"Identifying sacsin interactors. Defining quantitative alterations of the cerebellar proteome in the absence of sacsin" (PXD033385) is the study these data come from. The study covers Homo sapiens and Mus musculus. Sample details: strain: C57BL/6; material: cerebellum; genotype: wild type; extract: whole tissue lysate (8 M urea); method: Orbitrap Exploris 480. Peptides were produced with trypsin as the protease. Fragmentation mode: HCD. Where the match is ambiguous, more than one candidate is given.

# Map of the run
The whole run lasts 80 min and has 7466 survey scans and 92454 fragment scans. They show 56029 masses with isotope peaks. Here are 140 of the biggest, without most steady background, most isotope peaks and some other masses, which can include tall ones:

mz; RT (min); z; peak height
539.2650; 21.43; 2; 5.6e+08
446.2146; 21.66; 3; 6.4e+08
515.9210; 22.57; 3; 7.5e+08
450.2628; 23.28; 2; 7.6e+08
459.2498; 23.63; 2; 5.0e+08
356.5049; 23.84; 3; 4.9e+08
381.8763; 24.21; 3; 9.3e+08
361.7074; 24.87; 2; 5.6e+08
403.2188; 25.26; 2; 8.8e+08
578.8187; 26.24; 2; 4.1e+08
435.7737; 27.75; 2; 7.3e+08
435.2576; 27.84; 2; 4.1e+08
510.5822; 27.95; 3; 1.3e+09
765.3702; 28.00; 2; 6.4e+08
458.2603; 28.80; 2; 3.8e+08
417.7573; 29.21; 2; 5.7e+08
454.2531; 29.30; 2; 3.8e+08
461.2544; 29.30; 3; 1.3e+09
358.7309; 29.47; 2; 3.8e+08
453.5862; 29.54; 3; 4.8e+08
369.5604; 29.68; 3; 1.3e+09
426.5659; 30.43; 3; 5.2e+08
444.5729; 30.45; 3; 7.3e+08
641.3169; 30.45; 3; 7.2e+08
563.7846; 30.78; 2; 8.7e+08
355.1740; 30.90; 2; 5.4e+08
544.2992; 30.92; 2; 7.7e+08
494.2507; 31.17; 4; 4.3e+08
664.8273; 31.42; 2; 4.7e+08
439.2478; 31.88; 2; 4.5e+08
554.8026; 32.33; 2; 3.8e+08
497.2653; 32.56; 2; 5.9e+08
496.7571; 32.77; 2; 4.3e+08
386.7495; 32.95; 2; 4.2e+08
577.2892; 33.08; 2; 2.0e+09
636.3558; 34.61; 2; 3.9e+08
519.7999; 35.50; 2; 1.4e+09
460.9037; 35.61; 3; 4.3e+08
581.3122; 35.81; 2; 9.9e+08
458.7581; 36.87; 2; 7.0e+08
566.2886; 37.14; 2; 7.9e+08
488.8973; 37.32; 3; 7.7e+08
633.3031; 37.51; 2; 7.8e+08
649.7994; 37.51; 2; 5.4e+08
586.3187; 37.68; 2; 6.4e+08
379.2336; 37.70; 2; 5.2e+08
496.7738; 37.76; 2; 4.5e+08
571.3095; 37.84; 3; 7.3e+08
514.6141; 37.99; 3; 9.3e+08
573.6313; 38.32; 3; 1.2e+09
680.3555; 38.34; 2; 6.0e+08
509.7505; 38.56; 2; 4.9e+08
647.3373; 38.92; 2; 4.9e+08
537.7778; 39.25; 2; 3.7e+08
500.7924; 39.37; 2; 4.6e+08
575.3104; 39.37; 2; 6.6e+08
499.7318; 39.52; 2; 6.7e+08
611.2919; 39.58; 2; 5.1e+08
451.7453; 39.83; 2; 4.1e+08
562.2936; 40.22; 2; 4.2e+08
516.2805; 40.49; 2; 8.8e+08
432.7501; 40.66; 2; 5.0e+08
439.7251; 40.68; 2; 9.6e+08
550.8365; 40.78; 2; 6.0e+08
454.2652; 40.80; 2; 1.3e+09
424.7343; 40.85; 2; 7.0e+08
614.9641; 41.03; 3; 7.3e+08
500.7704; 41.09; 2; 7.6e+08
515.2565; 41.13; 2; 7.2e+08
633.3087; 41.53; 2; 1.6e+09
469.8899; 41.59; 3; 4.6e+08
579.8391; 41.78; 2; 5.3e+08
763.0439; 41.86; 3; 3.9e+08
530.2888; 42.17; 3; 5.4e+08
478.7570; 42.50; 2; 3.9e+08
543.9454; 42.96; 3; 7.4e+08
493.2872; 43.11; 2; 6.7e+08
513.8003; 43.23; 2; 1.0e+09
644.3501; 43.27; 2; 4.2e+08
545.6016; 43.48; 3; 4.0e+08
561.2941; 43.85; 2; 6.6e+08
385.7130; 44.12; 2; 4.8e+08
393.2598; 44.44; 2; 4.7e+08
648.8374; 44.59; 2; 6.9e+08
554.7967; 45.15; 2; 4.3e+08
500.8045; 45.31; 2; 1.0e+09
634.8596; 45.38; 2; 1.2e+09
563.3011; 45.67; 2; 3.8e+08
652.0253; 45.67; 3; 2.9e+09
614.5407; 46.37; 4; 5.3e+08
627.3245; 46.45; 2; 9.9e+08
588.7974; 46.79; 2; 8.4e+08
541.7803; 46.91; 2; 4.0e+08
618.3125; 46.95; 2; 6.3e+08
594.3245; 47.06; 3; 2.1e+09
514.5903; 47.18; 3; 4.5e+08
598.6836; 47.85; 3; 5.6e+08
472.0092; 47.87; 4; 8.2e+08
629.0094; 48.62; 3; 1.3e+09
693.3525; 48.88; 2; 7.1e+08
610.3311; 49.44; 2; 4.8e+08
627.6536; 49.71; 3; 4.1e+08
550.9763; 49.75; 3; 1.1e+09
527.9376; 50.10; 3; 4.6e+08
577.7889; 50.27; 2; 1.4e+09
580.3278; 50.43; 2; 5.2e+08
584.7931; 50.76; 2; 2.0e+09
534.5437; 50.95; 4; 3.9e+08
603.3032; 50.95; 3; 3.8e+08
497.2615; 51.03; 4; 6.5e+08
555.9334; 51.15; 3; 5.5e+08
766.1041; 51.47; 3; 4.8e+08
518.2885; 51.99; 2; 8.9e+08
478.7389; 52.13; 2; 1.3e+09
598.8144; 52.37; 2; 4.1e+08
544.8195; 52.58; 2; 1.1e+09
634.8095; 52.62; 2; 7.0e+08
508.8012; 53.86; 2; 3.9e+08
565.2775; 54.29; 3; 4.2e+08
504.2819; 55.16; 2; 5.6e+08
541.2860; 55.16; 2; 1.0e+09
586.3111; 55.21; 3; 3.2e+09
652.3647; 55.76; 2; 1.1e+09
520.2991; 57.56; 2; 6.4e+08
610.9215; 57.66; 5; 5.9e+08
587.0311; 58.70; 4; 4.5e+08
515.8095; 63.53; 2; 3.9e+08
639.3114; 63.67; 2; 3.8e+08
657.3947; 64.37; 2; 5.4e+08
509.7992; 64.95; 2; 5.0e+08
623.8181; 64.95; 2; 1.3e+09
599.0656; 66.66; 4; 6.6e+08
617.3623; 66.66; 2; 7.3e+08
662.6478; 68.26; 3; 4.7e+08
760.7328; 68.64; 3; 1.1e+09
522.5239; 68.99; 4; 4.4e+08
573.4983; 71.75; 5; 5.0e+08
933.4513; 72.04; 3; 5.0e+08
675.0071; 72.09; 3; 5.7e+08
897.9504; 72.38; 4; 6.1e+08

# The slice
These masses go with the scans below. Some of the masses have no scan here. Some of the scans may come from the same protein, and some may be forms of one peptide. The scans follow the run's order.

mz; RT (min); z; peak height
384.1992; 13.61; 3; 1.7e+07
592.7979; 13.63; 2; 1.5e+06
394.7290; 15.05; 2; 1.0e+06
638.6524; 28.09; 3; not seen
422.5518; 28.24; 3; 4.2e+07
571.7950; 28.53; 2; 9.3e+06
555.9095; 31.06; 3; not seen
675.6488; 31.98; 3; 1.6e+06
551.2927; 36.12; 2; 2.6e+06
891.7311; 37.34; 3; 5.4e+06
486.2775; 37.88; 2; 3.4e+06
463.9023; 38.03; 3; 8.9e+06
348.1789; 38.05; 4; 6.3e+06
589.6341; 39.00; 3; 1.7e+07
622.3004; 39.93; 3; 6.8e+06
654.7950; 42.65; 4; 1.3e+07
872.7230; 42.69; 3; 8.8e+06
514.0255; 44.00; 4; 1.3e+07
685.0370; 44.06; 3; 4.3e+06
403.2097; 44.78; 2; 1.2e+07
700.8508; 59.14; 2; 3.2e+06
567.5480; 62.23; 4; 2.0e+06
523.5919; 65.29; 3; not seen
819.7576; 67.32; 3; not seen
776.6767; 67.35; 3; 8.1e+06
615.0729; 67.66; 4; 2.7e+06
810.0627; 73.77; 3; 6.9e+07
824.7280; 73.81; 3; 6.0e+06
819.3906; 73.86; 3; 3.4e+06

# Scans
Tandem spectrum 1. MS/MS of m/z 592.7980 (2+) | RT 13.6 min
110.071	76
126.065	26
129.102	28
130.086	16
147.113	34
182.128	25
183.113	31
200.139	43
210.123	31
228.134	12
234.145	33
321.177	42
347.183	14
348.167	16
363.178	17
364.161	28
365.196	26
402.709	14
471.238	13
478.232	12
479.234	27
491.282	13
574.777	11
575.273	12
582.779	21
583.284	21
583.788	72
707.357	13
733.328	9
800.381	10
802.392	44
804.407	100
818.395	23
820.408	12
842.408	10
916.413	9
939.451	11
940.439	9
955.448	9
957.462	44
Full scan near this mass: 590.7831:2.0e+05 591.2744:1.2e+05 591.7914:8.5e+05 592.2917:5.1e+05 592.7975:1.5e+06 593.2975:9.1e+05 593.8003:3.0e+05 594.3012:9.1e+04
Ion assignments: y1+ +K = 147.113; y2+ +S = 234.145; y3+ +S = 321.177; y5+ +GI = 491.282; y7+ +DT = 707.357; y8+ +P = 804.407; y8++ = 402.709; y9+ +H[Oxidation] = 957.462; y9++ = 479.234; b2+ +QV = 228.134; y1-H2O+ = 129.102; y1-NH3+ = 130.086; y9-H2O+ = 939.451; y9-NH3+ = 940.439; b2-H2O+ = 210.123; b3-H2O+ = 363.178; b3-NH3+ = 364.161; b7-H2O+ = 733.328; a2+ = 200.139; parent-H2O++ = 583.788; immonium H = 110.071
Top candidate: QVH[Oxidation]PDTGISSK (weak); alternatively QVHP[Oxidation]DTGISSK (very weak)
The doubt is over which residue is modified.
From: Histone H2B type 1-C/E/G (H2bc4, Q6ZWY9) (or a close relative), if the peptide is right

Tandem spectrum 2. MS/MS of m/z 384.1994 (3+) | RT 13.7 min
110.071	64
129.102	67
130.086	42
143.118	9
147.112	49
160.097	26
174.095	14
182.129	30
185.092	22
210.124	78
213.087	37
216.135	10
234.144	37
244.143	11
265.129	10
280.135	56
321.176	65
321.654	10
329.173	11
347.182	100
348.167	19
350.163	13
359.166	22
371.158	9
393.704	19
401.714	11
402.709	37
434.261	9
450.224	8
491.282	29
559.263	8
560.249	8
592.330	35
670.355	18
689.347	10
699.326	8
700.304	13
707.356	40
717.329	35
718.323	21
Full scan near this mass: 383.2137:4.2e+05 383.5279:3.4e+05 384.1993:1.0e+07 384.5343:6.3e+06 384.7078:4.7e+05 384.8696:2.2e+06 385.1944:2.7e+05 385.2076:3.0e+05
Ion assignments: none made
Top candidate: none found

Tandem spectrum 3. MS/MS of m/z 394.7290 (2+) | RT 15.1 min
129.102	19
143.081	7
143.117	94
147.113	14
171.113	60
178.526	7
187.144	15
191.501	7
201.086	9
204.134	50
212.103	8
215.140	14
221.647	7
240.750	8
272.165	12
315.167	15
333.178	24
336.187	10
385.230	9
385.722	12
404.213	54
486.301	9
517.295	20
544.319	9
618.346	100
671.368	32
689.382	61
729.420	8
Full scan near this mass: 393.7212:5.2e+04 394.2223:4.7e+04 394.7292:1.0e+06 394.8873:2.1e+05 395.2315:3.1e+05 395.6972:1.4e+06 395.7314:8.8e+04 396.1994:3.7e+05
Ion assignments: y1+ +K = 147.113; y2+ +G = 204.134; y3+ +E = 333.178; y4+ +A = 404.213; y5+ +L = 517.295; y6+ +T = 618.346; y7+ +A = 689.382; b2+ +VA = 171.113; b3+ +T = 272.165; y1-H2O+ = 129.102; y3-H2O+ = 315.167; y7-H2O+ = 671.368; y7-H2O++ = 336.187; a2+ = 143.117; parent-H2O++ = 385.722; internal TL-CO = 187.144; internal AE = 201.086; internal TL = 215.140
Top candidate: VATLAEGK (very strong)
From: ADP-ribosylation factor GTPase-activating protein 1 (Arfgap1, Q9EPJ9)

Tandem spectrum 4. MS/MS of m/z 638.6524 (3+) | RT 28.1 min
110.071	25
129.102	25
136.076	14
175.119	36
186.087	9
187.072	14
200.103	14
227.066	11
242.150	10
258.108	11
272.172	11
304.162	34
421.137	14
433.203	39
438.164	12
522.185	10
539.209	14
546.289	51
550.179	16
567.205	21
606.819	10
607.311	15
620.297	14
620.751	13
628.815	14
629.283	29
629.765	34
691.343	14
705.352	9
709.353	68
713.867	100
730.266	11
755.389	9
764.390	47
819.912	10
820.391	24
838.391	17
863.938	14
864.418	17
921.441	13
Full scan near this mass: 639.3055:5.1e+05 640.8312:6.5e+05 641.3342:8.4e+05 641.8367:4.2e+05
Ion assignments: y1+ +R = 175.119; y13++ = 713.867; y14++ +T = 764.390; y16++ +AQ = 863.938; b2+ +AD = 187.072; b3+ +A = 258.108; y13-NH3++ = 705.352; y14-H2O++ = 755.389; y15-NH3++ = 819.912
Top candidate: ADAQTPEEVGPSEASLRR via the M+1 peak (strong)
From: Vacuolar ATPase assembly protein VMA22 (Vma22, Q8VE99)

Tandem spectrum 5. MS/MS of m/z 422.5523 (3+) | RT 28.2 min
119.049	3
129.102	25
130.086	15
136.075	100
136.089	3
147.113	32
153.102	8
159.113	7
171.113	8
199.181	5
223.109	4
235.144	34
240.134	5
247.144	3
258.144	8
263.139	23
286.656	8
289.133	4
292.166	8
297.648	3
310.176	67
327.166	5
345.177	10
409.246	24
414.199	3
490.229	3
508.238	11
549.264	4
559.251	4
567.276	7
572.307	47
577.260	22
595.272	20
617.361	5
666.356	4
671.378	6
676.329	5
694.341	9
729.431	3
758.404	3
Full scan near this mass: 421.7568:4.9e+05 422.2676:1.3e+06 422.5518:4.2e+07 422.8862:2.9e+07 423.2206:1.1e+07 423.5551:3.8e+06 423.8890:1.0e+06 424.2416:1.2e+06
Ion assignments: y1+ +K = 147.113; y2+ +Y = 310.176; y3+ +V = 409.246; y4+ +Y = 572.307; y4++ = 286.656; y5+ +V = 671.378; y6+ +S = 758.404; b2+ +KE = 258.144; b3+ +S = 345.177; b4+ +Y = 508.238; b5+ +S = 595.272; b6+ +V = 694.341; y1-H2O+ = 129.102; y1-NH3+ = 130.086; y2-H2O+ = 292.166; b2-H2O+ = 240.134; b3-H2O+ = 327.166; b4-H2O+ = 490.229; b5-H2O+ = 577.260; b5-H2O++ = 289.133; b6-H2O+ = 676.329; a5+ = 567.276; internal VY-CO = 235.144; internal VY = 263.139; immonium Y = 136.075
Top candidate: KESYSVYVYK (very strong)
From: Histone H2B type 1-C/E/G (H2bc4, Q6ZWY9) (or a close relative)

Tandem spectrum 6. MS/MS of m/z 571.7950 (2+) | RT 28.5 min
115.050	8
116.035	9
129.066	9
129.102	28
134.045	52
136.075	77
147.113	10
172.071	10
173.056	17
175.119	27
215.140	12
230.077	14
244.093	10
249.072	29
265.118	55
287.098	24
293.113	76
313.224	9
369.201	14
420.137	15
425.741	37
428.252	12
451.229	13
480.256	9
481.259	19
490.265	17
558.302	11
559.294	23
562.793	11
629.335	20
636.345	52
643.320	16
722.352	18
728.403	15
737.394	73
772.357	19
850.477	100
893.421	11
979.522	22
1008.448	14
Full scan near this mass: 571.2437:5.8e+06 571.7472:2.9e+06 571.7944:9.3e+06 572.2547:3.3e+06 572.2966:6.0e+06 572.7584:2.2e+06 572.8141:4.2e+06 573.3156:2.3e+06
Ion assignments: y1+ +R = 175.119; y3+ +FE = 451.229; y5+ +GK = 636.345; y6+ +T = 737.394; y6++ = 369.201; y7+ +L = 850.477; y7++ = 425.741; y8+ +E = 979.522; y8++ = 490.265; b2+ +YE = 293.113; y8-H2O++ = 481.259; a2+ = 265.118; parent-H2O++ = 562.793; internal LT = 215.140; immonium Y = 136.075
Top candidate: YELTGKFER (very strong)
From: Annexin A6 (Anxa6, P14824)
Probably mixed in: KLADMYGGGDD (2+), giving y1+ = 134.045; y2+ = 249.072; b3+ = 313.224; y5+ = 420.137; b4+ = 428.252; b5+ = 559.294; b6+ = 722.352; b9+ = 893.421; b10+ = 1008.448

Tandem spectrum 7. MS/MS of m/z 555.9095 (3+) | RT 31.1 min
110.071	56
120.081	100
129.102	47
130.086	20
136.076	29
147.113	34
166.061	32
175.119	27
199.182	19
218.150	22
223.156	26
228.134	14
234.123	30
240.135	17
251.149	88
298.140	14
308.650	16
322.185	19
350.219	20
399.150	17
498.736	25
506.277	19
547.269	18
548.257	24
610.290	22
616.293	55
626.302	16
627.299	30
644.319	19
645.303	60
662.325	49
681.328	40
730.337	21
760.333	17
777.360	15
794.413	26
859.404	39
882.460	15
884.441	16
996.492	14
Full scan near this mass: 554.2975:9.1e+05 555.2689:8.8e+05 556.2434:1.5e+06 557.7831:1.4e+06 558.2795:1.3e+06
Ion assignments: y1+ +K = 147.113; y2+ +A = 218.150; y6+ = 616.293; y6++ = 308.650; y7+ +N = 730.337; y1-H2O+ = 129.102; y1-NH3+ = 130.086; b3-H2O+ = 240.135; internal PDAD = 399.150; immonium F = 120.081
Top candidate: GTVC[Carbamidomethyl]AANDFNPDADAK (strong)
From: Annexin A6 (Anxa6, P14824)

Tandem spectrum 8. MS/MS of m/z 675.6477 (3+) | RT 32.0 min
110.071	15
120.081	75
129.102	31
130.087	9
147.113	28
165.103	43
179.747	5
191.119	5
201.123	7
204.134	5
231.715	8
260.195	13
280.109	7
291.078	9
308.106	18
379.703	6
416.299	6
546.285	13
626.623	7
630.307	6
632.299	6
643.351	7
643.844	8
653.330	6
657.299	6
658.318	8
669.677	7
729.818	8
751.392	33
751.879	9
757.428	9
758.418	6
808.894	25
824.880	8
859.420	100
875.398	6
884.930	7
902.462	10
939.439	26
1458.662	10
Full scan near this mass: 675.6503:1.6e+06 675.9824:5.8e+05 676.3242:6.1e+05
Ion assignments: y1+ +K = 147.113; y2+ +I = 260.195; y9+ = 902.462; y12++ +NRI = 643.351; y14++ +SE = 751.392; y15++ +D = 808.894; y16++ +T = 859.420; y17++ +C[Carbamidomethyl] = 939.439; y17+++ = 626.623; b2+ +FC[Carbamidomethyl] = 308.106; y1-H2O+ = 129.102; y1-NH3+ = 130.087; a2+ = 280.109; immonium F = 120.081
Top candidate: FC[Carbamidomethyl]TDSENRIGNGGVEEIK (strong)
From: Serine/threonine-protein kinase 38-like (Stk38l, Q7TSE6)

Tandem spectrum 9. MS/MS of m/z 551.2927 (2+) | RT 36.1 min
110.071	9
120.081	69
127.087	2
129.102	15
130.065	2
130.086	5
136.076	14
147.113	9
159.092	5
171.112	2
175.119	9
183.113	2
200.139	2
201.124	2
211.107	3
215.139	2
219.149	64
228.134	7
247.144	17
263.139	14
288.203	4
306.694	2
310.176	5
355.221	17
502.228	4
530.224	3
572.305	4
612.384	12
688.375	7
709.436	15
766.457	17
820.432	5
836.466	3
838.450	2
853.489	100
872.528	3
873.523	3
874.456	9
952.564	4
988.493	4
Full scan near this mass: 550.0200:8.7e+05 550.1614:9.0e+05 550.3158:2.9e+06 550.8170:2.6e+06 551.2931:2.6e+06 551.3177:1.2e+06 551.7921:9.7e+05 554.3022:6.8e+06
Ion assignments: y1+ +R = 175.119; y2+ +L = 288.203; y6+ = 688.375; y7+ +W = 874.456; y8+ +N = 988.493; b2+ +IN = 228.134; b2-NH3+ = 211.107; a2+ = 200.139; immonium W = 159.092
Top candidate: INWGQSQLR (strong)
From: Vacuolar ATPase assembly protein VMA22 (Vma22, Q8VE99)
Probably mixed in: FVSGPPQVIR (2+), giving b2+ = 247.144; y5+ = 612.384; y6+ = 709.436; y7+ = 766.457; y8+ = 853.489; y9+ = 952.564

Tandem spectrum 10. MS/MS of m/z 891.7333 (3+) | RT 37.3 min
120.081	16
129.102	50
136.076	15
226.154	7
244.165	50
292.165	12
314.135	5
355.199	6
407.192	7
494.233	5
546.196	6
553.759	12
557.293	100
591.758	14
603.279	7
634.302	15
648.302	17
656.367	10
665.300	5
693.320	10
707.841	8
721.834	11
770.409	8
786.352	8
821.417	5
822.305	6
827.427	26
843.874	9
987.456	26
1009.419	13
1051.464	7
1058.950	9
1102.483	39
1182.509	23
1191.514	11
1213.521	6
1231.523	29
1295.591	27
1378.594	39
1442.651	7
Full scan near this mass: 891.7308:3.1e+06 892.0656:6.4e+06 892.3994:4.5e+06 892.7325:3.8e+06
Ion assignments: y2+ +PK = 244.165; y5+ +PSE = 557.293; y6+ +V = 656.367; y7+ +N = 770.409; y8+ +G = 827.427; y9+ +C[Carbamidomethyl] = 987.456; y10+ +D = 1102.483; y11+ +E = 1231.523; y12+ +F = 1378.594; y21++ = 1191.514; b2+ +YK = 292.165; b3+ +D = 407.192; b6+ +SAQ = 693.320; b7+ +K = 821.417; b9+ +DD = 1051.464; b10+ +M = 1182.509; b10++ = 591.758; b11+ +I = 1295.591; b11++ = 648.302; b12+ +F = 1442.651; b12++ = 721.834; b13++ +E = 786.352; b14++ +D = 843.874; b17++ +C[Carbamidomethyl]GN = 1009.419; b18++ +V = 1058.950; y1-H2O+ = 129.102; y2-H2O+ = 226.154; y3-H2O+ = 355.199; y11-H2O+ = 1213.521; internal PSE = 314.135; immonium F = 120.081; immonium Y = 136.076
Top candidate: YKDSAQKDDMIFEDC[Carbamidomethyl]GNVPSEPK (very strong)
From: Sodium/potassium-transporting ATPase subunit beta-1 (Atp1b1, P14094)

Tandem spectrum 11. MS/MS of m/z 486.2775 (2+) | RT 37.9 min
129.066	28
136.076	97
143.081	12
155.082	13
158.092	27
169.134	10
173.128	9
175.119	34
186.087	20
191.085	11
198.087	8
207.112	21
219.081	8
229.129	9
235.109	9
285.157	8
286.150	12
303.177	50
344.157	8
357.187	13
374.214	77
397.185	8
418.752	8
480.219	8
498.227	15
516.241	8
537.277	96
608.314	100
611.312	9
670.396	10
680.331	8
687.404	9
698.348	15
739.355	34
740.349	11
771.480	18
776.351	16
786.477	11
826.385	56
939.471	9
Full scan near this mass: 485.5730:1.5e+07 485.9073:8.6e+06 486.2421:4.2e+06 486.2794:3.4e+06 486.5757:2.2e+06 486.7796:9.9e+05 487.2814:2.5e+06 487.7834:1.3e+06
Ion assignments: y6+ = 687.404; y7+ +V = 786.477; b2+ +NA = 186.087; b3+ +V = 285.157; a2+ = 158.092
Top candidate: NAVQALIDK (weak)
From: DGAT1/2-independent enzyme synthesizing storage lipids (Tmem68, Q9D850), if the peptide is right
Probably mixed in: AGAGSATLSMAYAGAR (3+), giving b2+ = 129.066; y1+ = 175.119; y3+ = 303.177; b5+ = 344.157; y4+ = 374.214; b7+ = 516.241; y5+ = 537.277; y6+ = 608.314; y7+ = 739.355; y8+ = 826.385; y9+ = 939.471

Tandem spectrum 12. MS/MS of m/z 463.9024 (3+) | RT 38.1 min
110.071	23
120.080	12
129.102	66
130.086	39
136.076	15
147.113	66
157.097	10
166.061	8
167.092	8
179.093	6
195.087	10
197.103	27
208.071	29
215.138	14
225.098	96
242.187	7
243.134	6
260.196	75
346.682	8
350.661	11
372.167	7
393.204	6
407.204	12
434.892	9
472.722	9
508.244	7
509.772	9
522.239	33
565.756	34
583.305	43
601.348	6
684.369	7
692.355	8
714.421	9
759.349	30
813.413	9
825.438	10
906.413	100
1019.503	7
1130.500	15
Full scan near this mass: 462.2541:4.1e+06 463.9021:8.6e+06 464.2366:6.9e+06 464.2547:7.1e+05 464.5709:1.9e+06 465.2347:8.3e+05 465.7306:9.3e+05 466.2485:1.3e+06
Ion assignments: y1+ +K = 147.113; y2+ +L = 260.196; y9++ = 509.772; y10++ +F = 583.305; y11+++ +H = 434.892; b2+ +SH = 225.098; b3+ +F = 372.167; b6++ +GRD = 350.661; b7++ +L = 407.204; b8++ +M = 472.722; b9++ +A = 508.244; b10+ +D = 1130.500; b10++ = 565.756; y1-H2O+ = 129.102; y1-NH3+ = 130.086; y2-H2O+ = 242.187; a2+ = 197.103; immonium H = 110.071; immonium F = 120.080
Top candidate: SHFGRDLMADLK (very strong)
From: Annexin A6 (Anxa6, P14824)

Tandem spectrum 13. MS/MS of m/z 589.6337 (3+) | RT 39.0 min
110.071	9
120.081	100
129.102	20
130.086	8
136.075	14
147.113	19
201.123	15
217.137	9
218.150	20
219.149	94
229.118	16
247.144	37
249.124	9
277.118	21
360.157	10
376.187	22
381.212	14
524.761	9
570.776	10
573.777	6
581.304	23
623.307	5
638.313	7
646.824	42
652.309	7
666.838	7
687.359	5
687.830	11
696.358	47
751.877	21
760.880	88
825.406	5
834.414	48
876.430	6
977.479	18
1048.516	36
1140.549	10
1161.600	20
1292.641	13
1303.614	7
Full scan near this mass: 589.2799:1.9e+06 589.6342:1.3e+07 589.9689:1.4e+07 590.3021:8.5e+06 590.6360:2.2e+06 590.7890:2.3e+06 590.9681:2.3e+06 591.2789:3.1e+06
Ion assignments: y1+ +K = 147.113; y2+ +A = 218.150; y3+ +Y = 381.212; y7+ = 876.430; y8+ +T = 977.479; y9+ +A = 1048.516; y9++ = 524.761; y10+ +L = 1161.600; y10++ = 581.304; y11+ +M = 1292.641; y11++ = 646.824; y12++ +V = 696.358; y13++ +E = 760.880; y14++ +F = 834.414; b2+ +VF = 247.144; b3+ +E = 376.187; y1-H2O+ = 129.102; y1-NH3+ = 130.086; y2-NH3+ = 201.123; y11-NH3++ = 638.313; y12-H2O++ = 687.359; y13-H2O++ = 751.877; y14-H2O++ = 825.406; a2+ = 219.149; internal EV = 229.118; internal FE-CO = 249.124; internal FE = 277.118; internal EVM = 360.157; immonium H = 110.071; immonium F = 120.081; immonium Y = 136.075
Top candidate: VFEVMLATDRSHYAK (very strong)
From: Protein-L-isoaspartate(D-aspartate) O-methyltransferase (Pcmt1, P23506)

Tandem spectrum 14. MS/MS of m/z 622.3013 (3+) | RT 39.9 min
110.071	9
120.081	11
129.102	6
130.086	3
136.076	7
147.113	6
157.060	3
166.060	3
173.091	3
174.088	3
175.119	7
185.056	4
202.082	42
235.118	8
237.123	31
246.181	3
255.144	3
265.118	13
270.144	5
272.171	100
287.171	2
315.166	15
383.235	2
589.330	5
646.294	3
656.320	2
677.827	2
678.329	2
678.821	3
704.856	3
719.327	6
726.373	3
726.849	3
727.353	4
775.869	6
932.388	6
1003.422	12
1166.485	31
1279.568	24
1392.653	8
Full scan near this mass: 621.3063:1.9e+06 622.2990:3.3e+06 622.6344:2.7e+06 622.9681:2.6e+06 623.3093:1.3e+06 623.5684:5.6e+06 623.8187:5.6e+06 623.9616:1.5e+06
Ion assignments: y1+ +R = 175.119; y2+ +P = 272.171; y12++ = 719.327; y13++ +L = 775.869; b2+ +SN = 202.082; b3+ +I = 315.166; y2-NH3+ = 255.144; b2-NH3+ = 185.056; a2+ = 174.088; a3+ = 287.171; immonium Y = 136.076
Top candidate: SNILYAGNDRWTSDPR (strong)
From: IgLON family member 5 (Iglon5, Q8HW98)

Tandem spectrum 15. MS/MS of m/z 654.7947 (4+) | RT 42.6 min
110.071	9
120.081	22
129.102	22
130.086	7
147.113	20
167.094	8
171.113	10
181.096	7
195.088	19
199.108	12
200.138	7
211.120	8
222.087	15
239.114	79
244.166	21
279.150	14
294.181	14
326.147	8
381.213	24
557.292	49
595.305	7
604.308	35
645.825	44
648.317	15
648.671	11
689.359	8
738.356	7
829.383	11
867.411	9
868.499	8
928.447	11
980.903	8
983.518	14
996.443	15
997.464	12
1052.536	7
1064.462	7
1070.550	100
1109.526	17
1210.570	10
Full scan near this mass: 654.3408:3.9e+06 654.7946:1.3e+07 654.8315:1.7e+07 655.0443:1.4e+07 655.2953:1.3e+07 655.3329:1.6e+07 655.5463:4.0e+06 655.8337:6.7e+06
Against scan 10, this peptide measures about 57.03 Da lighter. The peaks in common include scan 10's y2+ and y5+. Shifted by that mass, divided by the ion's charge: that scan's b17++ to 980.903.
Ion assignments: y1+ +K = 147.113; y2+ +P = 244.166; y5+ +PSE = 557.292; y5++ = 279.150; b17++ = 980.903; y1-H2O+ = 129.102; y1-NH3+ = 130.086; immonium F = 120.081
Top candidate: YKDSAQKDDMIFEDCGNVPSEPK (weak)
From: Sodium/potassium-transporting ATPase subunit beta-1 (Atp1b1, P14094), if the peptide is right

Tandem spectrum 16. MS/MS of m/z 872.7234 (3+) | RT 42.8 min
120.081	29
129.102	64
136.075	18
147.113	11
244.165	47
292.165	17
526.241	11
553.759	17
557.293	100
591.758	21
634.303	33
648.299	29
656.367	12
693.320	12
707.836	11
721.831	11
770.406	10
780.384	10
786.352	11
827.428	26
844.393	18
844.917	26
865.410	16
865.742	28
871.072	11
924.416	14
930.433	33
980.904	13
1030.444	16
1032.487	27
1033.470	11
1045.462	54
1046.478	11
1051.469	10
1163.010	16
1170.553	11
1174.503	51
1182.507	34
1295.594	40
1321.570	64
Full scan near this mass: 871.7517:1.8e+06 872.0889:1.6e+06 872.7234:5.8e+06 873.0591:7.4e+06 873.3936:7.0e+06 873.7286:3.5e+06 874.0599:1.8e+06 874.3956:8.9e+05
Relative to scan 10, the neutral mass is about 57.03 Da lighter. The peaks in common include that scan's b11++, b12++, b13++, y2+, y5+, y6+, y7+ and y8+. Moved by the same mass, divided by the ion's charge: scan 10's b17++ to 980.904, b18++ to 1030.444, y9+ to 930.433, y10+ to 1045.462, y11+ to 1174.503.
Ion assignments: y1+ +K = 147.113; y2+ +P = 244.165; y5+ +PSE = 557.293; y6+ +V = 656.367; y7+ +N = 770.406; y8+ +G = 827.428; y9+ +C = 930.433; y10+ +D = 1045.462; y11+ +E = 1174.503; y12+ +F = 1321.570; y21++ = 1163.010; b2+ +YK = 292.165; b6+ = 693.320; b9+ +KDD = 1051.469; b9++ = 526.241; b10+ +M = 1182.507; b10++ = 591.758; b11+ +I = 1295.594; b11++ = 648.299; b12++ +F = 721.831; b13++ +E = 786.352; b17++ = 980.904; b18++ +V = 1030.444; y1-H2O+ = 129.102; b9-H2O+ = 1033.470; immonium F = 120.081; immonium Y = 136.075
Top candidate: YKDSAQKDDMIFEDCGNVPSEPK (very strong)
From: Sodium/potassium-transporting ATPase subunit beta-1 (Atp1b1, P14094)

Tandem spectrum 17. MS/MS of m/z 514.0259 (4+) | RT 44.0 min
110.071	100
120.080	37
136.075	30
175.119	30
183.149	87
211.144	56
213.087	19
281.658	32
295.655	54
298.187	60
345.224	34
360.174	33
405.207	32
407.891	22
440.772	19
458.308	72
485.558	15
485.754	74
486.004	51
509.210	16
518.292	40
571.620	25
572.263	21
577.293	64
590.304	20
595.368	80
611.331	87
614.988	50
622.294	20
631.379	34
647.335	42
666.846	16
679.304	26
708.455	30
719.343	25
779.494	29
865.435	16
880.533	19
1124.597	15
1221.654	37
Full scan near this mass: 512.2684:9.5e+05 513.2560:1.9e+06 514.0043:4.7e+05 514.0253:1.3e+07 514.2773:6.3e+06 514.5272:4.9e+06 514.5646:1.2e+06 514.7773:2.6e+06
Ion assignments: y1+ +R = 175.119; y3+ +AV = 345.224; y4+ +L = 458.308; y5+ +H = 595.368; y5++ = 298.187; y6+ +L = 708.455; y7+ +A = 779.494; y8+ +T = 880.533; y8++ = 440.772; y10+ +DE = 1124.597; y11+ +P = 1221.654; y11++ = 611.331; y11+++ = 407.891; y16++ = 865.435; y16+++ = 577.293; y17+++ +L = 614.988; y18+++ +P = 647.335; y18++++ = 485.754; b2+ +IP = 211.144; y12-H2O++ = 666.846; a2+ = 183.149; internal PD = 213.087; internal PLANGH = 590.304; immonium H = 110.071; y18++++ isotope = 486.004
Top candidate: IPLANGHEPDETALHLAVR (very strong)
From: Arf-GAP with SH3 domain, ANK repeat and PH domain-containing protein 2 (Asap2, Q7SIG6)

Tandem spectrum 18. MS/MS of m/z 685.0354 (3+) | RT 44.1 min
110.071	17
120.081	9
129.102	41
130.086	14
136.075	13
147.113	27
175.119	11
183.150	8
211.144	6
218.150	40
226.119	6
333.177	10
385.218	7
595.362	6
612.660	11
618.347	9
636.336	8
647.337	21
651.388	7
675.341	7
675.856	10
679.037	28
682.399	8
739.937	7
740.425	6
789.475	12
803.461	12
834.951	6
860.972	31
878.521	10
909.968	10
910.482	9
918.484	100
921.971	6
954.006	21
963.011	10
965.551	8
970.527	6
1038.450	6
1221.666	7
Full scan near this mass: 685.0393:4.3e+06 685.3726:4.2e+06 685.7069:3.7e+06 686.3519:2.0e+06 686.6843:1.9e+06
The same neutral mass as scan 17, at another charge and at about the same time. Recurring here: that scan's b2+, y1+, y5+, y11+ and y18+++.
Ion assignments: y1+ +R = 175.119; y5+ = 595.362; y11+ = 1221.666; y12++ +E = 675.856; y17++ = 921.971; y18+++ +P = 647.337; b2+ +IP = 211.144; a2+ = 183.150; parent-H2O+++ = 679.037; immonium H = 110.071
Top candidate: IPLANGHEPDETALHLAVR (strong)
From: Arf-GAP with SH3 domain, ANK repeat and PH domain-containing protein 2 (Asap2, Q7SIG6)

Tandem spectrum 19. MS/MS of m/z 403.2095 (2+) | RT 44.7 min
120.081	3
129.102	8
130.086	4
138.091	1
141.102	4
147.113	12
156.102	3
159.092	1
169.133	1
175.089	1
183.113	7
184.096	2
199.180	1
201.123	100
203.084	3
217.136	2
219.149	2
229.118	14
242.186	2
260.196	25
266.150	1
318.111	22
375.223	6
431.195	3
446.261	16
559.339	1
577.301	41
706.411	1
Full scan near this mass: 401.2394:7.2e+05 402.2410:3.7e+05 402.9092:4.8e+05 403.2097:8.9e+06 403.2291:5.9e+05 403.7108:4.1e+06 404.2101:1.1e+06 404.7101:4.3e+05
Ion assignments: y1+ +K = 147.113; y2+ +L = 260.196; y3+ +D = 375.223; y4+ +A = 446.261; y5+ +M = 577.301; b2+ +DL = 229.118; b4+ +MA = 431.195; y1-H2O+ = 129.102; y1-NH3+ = 130.086; y2-H2O+ = 242.186; a2+ = 201.123; internal MA-CO = 175.089; internal MA = 203.084; internal MAD = 318.111
Top candidate: DLMADLK (very strong)
From: Annexin A6 (Anxa6, P14824)

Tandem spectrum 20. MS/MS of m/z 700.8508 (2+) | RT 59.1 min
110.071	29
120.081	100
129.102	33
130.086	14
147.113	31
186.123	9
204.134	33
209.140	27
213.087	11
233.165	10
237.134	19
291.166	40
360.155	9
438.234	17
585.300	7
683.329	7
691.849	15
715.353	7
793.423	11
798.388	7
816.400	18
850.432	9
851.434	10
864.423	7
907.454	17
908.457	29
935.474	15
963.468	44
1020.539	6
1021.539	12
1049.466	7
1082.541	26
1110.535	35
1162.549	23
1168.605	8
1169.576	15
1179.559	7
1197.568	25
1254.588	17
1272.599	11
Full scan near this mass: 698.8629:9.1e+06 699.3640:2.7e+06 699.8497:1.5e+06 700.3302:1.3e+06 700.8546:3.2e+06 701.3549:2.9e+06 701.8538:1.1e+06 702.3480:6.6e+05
Ion assignments: y1+ +K = 147.113; y2+ +G = 204.134; y3+ +S = 291.166; y4+ +F = 438.234; y5+ +F = 585.300; b6+ = 715.353; b7+ +T = 816.400; b8+ +F = 963.468; b9+ +F = 1110.535; b10+ +S = 1197.568; b11+ +G = 1254.588; y1-H2O+ = 129.102; y1-NH3+ = 130.086; y2-H2O+ = 186.123; b7-H2O+ = 798.388; b10-H2O+ = 1179.559; a8+ = 935.474; a9+ = 1082.541; a10+ = 1169.576; parent-H2O++ = 691.849; immonium F = 120.081
Top candidate: GWRDVTTFFSGK (very strong)
From: ADP-ribosylation factor GTPase-activating protein 1 (Arfgap1, Q9EPJ9)

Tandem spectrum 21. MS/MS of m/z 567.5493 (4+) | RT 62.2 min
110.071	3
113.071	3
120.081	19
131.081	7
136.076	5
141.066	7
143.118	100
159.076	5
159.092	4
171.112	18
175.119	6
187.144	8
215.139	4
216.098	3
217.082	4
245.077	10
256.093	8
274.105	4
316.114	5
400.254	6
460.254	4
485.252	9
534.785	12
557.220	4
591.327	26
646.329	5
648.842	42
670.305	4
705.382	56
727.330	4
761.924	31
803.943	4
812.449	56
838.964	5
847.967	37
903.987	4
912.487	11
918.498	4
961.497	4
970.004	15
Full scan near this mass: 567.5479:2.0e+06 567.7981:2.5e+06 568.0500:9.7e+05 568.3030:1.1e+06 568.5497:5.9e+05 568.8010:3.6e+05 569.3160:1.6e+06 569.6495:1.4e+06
Ion assignments: y1+ +R = 175.119; y8++ = 485.252; y9++ +V = 534.785; y10++ +I = 591.327; y11++ +D = 648.842; y12++ +I = 705.382; y13++ +I = 761.924; y14++ +T = 812.449; y15++ +A = 847.967; y16++ +E = 912.487; y17++ +D = 970.004; b2+ +GI = 171.112; y15-H2O++ = 838.964; y17-NH3++ = 961.497; b8-H2O+ = 727.330; a2+ = 143.118; internal GT-CO = 131.081; internal GT-H2O = 141.066; internal GT = 159.076; internal TI-CO = 187.144; internal TI = 215.139; internal TD = 217.082; internal DE = 245.077; internal GTD-H2O = 256.093; internal GTD = 274.105; internal DEA = 316.114; immonium H = 110.071
Top candidate: GIGTDEATIIDIVTHRSNAQR (very strong)
From: Annexin A6 (Anxa6, P14824)

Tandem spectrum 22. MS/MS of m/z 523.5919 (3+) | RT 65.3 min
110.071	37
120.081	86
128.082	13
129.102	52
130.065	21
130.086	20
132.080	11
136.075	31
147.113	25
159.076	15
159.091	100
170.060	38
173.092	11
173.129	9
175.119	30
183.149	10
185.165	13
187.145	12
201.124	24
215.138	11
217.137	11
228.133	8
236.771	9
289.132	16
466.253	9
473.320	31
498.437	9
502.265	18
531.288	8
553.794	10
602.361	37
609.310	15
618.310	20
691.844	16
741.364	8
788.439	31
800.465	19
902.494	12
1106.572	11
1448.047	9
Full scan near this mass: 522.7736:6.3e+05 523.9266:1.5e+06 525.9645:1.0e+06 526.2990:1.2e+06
Ion assignments: y1+ +K = 147.113; y4+ +GLR = 473.320; y5+ +E = 602.361; y6+ +W = 788.439; y7+ +N = 902.494; y9+ +GF = 1106.572; y9++ = 553.794; y10++ +E = 618.310; y11++ +F = 691.844; y1-H2O+ = 129.102; y1-NH3+ = 130.086; y10-H2O++ = 609.310; immonium F = 120.081; immonium W = 159.091
Top candidate: WFEGFNWEGLRK (very strong)
From: cGMP-dependent protein kinase 1 (Prkg1, P0C605)

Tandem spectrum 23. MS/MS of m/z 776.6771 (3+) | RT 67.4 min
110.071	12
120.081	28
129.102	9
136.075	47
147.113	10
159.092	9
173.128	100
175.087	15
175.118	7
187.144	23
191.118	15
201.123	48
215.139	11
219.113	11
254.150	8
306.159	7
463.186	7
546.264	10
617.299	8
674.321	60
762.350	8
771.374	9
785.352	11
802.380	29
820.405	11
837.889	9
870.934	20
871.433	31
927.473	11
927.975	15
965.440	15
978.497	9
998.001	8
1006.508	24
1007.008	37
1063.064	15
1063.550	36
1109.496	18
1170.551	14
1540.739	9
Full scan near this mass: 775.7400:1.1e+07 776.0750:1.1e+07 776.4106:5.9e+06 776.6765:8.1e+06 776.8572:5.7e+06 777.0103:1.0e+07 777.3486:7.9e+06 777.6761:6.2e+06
Ion assignments: y1+ +R = 175.118; y4+ +QEN = 546.264; y5+ +A = 617.299; y6+ +G = 674.321; y7+ +Q = 802.380; y8+ +Y = 965.440; y10+ +GS = 1109.496; b2+ +AF = 219.113; b4+ +ED = 463.186; b6+ +WL = 762.350; y7-NH3+ = 785.352; a2+ = 191.118; immonium F = 120.081; immonium Y = 136.075; immonium W = 159.092
Top candidate: AFEDWLNDDLGSYQGAQENR (very strong)
From: ADP-ribosylation factor GTPase-activating protein 1 (Arfgap1, Q9EPJ9)

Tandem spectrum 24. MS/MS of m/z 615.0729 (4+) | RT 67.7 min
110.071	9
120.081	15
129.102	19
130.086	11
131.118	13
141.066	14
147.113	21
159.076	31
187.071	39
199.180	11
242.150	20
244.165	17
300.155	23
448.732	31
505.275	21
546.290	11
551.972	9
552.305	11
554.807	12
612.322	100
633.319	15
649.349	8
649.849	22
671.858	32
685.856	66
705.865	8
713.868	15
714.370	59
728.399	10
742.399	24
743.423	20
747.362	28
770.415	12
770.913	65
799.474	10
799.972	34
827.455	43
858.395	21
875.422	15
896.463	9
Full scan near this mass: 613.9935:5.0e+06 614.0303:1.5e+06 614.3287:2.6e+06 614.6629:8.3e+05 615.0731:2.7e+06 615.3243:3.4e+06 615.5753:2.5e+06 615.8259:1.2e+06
Ion assignments: y1+ +K = 147.113; y5+ = 546.290; y6+ +S = 633.319; y7+ +N = 747.362; y8+ +Q = 875.422; b8+ = 896.463; b8++ = 448.732; b9++ +I = 505.275; b10++ +V = 554.807; b11++ +D = 612.322; b12++ +F = 685.856; b13++ +L = 742.399; y1-H2O+ = 129.102; y1-NH3+ = 130.086; y8-NH3+ = 858.395; immonium H = 110.071; immonium F = 120.081
Top candidate: SVDRTSLHIVDFLVQNSGNLDK (very strong)
From: Arf-GAP with SH3 domain, ANK repeat and PH domain-containing protein 2 (Asap2, Q7SIG6)

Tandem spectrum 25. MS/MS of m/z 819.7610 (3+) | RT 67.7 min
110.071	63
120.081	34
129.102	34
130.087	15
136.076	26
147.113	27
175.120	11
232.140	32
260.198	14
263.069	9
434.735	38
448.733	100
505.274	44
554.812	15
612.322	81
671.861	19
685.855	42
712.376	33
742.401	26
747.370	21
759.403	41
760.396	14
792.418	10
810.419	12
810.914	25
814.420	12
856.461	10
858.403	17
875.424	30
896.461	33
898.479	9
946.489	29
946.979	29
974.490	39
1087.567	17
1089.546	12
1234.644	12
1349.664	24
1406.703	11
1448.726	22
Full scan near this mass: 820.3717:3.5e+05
Same neutral mass as scan 24, at another charge and at about the same time. The peaks in common include that scan's b9++, b10++, b11++, b12++, b13++, y1+, y7+ and y8+.
Ion assignments: y1+ +K = 147.113; y7+ = 747.370; y8+ +Q = 875.424; y9+ +V = 974.490; y10+ +L = 1087.567; y11+ +F = 1234.644; y12+ +D = 1349.664; y13+ +V = 1448.726; b7+ = 759.403; b8+ +H = 896.461; b8++ = 448.733; b9++ +I = 505.274; b10++ +V = 554.812; b11++ +D = 612.322; b12++ +F = 685.855; b13++ +L = 742.401; y1-H2O+ = 129.102; y1-NH3+ = 130.087; y8-NH3+ = 858.403; immonium H = 110.071; immonium F = 120.081
Top candidate: SVDRTSLHIVDFLVQNSGNLDK (strong)
From: Arf-GAP with SH3 domain, ANK repeat and PH domain-containing protein 2 (Asap2, Q7SIG6)

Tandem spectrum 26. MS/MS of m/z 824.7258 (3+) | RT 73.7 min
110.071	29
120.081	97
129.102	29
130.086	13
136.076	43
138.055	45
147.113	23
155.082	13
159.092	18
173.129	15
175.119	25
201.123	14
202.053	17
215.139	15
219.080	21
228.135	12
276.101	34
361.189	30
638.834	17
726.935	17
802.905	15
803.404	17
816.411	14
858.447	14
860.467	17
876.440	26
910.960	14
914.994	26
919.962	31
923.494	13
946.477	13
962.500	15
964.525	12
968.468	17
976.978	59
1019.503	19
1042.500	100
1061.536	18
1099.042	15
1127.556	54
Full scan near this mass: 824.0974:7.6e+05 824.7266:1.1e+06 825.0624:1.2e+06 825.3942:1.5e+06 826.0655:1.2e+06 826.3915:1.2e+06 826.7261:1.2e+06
Ion assignments: y1+ +R = 175.119; y3+ +AS[Formyl] = 361.189; y11++ = 638.834; y14++ +VND = 802.905; y15++ +F = 876.440; y16++ +S = 919.962; y17++ +N = 976.978; y18++ +M = 1042.500; y19++ +I = 1099.042; y20++ +G = 1127.556; b2+ +AM[Oxidation] = 219.080; b3+ +G = 276.101; y16-H2O++ = 910.960; y17-NH3++ = 968.468; b2-CH4SO+ = 155.082; immonium F = 120.081; y14++ isotope = 803.404
Top candidate: AM[Oxidation]GIMNSFVNDIFERIAGEAS[Formyl]R (very weak)
From: Histone H2B type 1-C/E/G (H2bc4, Q6ZWY9) (or a close relative), if the peptide is right

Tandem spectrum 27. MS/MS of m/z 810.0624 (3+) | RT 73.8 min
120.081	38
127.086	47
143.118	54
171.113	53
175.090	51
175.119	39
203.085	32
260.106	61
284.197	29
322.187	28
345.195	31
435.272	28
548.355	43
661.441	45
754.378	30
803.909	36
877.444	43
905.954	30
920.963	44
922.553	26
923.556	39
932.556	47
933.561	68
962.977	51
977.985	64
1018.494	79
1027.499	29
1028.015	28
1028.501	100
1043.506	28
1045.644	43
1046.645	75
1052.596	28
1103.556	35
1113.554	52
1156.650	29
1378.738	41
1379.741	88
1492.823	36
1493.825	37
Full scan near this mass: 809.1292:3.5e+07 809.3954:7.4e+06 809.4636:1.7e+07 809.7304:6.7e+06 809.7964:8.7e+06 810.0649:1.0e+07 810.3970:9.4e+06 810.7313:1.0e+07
Ion assignments: y1+ +R = 175.119; y16++ = 905.954; y17++ +N = 962.977; y18++ +M = 1028.501; y20++ +GI = 1113.554; b2+ +AM = 203.085; b3+ +G = 260.106; a2+ = 175.090; immonium F = 120.081
Top candidate: AMGIMNSFVNDIFERIAGEASR (strong)
From: Histone H2B type 1-C/E/G (H2bc4, Q6ZWY9) (or a close relative)

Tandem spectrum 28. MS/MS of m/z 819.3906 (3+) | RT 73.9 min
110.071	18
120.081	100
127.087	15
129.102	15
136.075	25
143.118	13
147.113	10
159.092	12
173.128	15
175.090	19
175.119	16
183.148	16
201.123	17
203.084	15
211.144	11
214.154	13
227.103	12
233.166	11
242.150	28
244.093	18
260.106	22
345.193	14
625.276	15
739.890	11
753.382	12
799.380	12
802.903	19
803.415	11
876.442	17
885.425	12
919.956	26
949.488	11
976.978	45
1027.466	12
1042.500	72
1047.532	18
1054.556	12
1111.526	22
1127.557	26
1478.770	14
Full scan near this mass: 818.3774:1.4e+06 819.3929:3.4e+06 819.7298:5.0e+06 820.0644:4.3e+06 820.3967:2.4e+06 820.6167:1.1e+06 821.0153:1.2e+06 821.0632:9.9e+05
Ion assignments: y1+ +R = 175.119; y13++ = 753.382; y14++ +V = 802.903; y15++ +F = 876.442; y17++ +NS = 976.978; y18++ +M = 1042.500; y20++ +GI = 1127.557; b2+ +AM = 203.084; b3+ +G = 260.106; b16++ = 919.956; a2+ = 175.090; internal IAG = 242.150; immonium F = 120.081
Top candidate: AMGIMNSFVNDIFERIAGEAS[Formyl]R (very weak)
From: Histone H2B type 1-C/E/G (H2bc4, Q6ZWY9) (or a close relative), if the peptide is right

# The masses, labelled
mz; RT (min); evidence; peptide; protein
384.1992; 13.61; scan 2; unlabelled; -
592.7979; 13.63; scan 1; QVH[Oxidation]PDTGISSK (uncertain); H2bc4 (or a close relative), if the peptide is right
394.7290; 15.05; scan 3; VATLAEGK; Arfgap1
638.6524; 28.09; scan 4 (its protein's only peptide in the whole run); ADAQTPEEVGPSEASLRR via the M+1 peak; Vma22 (rests on one peptide)
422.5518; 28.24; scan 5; KESYSVYVYK; H2bc4 (or a close relative)
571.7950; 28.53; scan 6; YELTGKFER; Anxa6
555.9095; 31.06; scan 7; GTVC[Carbamidomethyl]AANDFNPDADAK; Anxa6
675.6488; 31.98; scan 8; FC[Carbamidomethyl]TDSENRIGNGGVEEIK; Stk38l
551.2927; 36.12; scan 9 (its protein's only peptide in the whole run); INWGQSQLR; Vma22 (rests on one peptide)
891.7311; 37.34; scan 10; YKDSAQKDDMIFEDC[Carbamidomethyl]GNVPSEPK; Atp1b1
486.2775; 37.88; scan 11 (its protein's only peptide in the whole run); NAVQALIDK (only a guess); Tmem68, if the peptide is right (rests on one peptide)
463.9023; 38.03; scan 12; SHFGRDLMADLK; Anxa6
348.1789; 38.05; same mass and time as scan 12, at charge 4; SHFGRDLMADLK; Anxa6
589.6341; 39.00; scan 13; VFEVMLATDRSHYAK; Pcmt1
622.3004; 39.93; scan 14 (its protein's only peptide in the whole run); SNILYAGNDRWTSDPR; Iglon5 (rests on one peptide)
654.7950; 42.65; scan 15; YKDSAQKDDMIFEDCGNVPSEPK (uncertain); Atp1b1, if the peptide is right
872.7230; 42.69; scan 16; YKDSAQKDDMIFEDCGNVPSEPK; Atp1b1
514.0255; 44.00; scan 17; IPLANGHEPDETALHLAVR; Asap2
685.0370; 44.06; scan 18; IPLANGHEPDETALHLAVR; Asap2
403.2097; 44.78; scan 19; DLMADLK; Anxa6
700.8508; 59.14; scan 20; GWRDVTTFFSGK; Arfgap1
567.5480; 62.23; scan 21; GIGTDEATIIDIVTHRSNAQR; Anxa6
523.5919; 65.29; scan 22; WFEGFNWEGLRK; Prkg1
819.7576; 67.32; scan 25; SVDRTSLHIVDFLVQNSGNLDK; Asap2
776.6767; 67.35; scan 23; AFEDWLNDDLGSYQGAQENR; Arfgap1
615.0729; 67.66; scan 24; SVDRTSLHIVDFLVQNSGNLDK; Asap2
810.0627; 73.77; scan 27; AMGIMNSFVNDIFERIAGEASR; H2bc4 (or a close relative)
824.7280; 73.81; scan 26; AM[Oxidation]GIMNSFVNDIFERIAGEAS[Formyl]R (only a guess); H2bc4 (or a close relative), if the peptide is right
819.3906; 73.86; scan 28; AMGIMNSFVNDIFERIAGEAS[Formyl]R (only a guess); H2bc4 (or a close relative), if the peptide is right

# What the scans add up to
- Scans 3, 20 and 23: 3 peptides of ADP-ribosylation factor GTPase-activating protein 1 (Arfgap1, Q9EPJ9). These scans cover residues 115-122, 163-182 and 286-297 of its 414 residues.
- Scans 4 and 9: 2 peptides of Vacuolar ATPase assembly protein VMA22 (Vma22, Q8VE99). These scans cover residues 86-103 and 158-166 of its 180 residues.
- Scans 5 and 27: 2 peptides of Histone H2B type 1-C/E/G (H2bc4, Q6ZWY9). These scans cover residues 35-44 and 59-80 of its 126 residues. Each could also come from a close relative. Scans 1, 26 and 28 may belong here too.
- Scans 6, 7, 12, 19 and 21: 5 peptides of Annexin A6 (Anxa6, P14824). These scans cover residues 76-84, 355-370, 378-398 and 407-418 of its 673 residues.
- Scans 17, 18, 24 and 25: 2 peptides of Arf-GAP with SH3 domain, ANK repeat and PH domain-containing protein 2 (Asap2, Q7SIG6). These scans cover residues 579-619 of its 958 residues.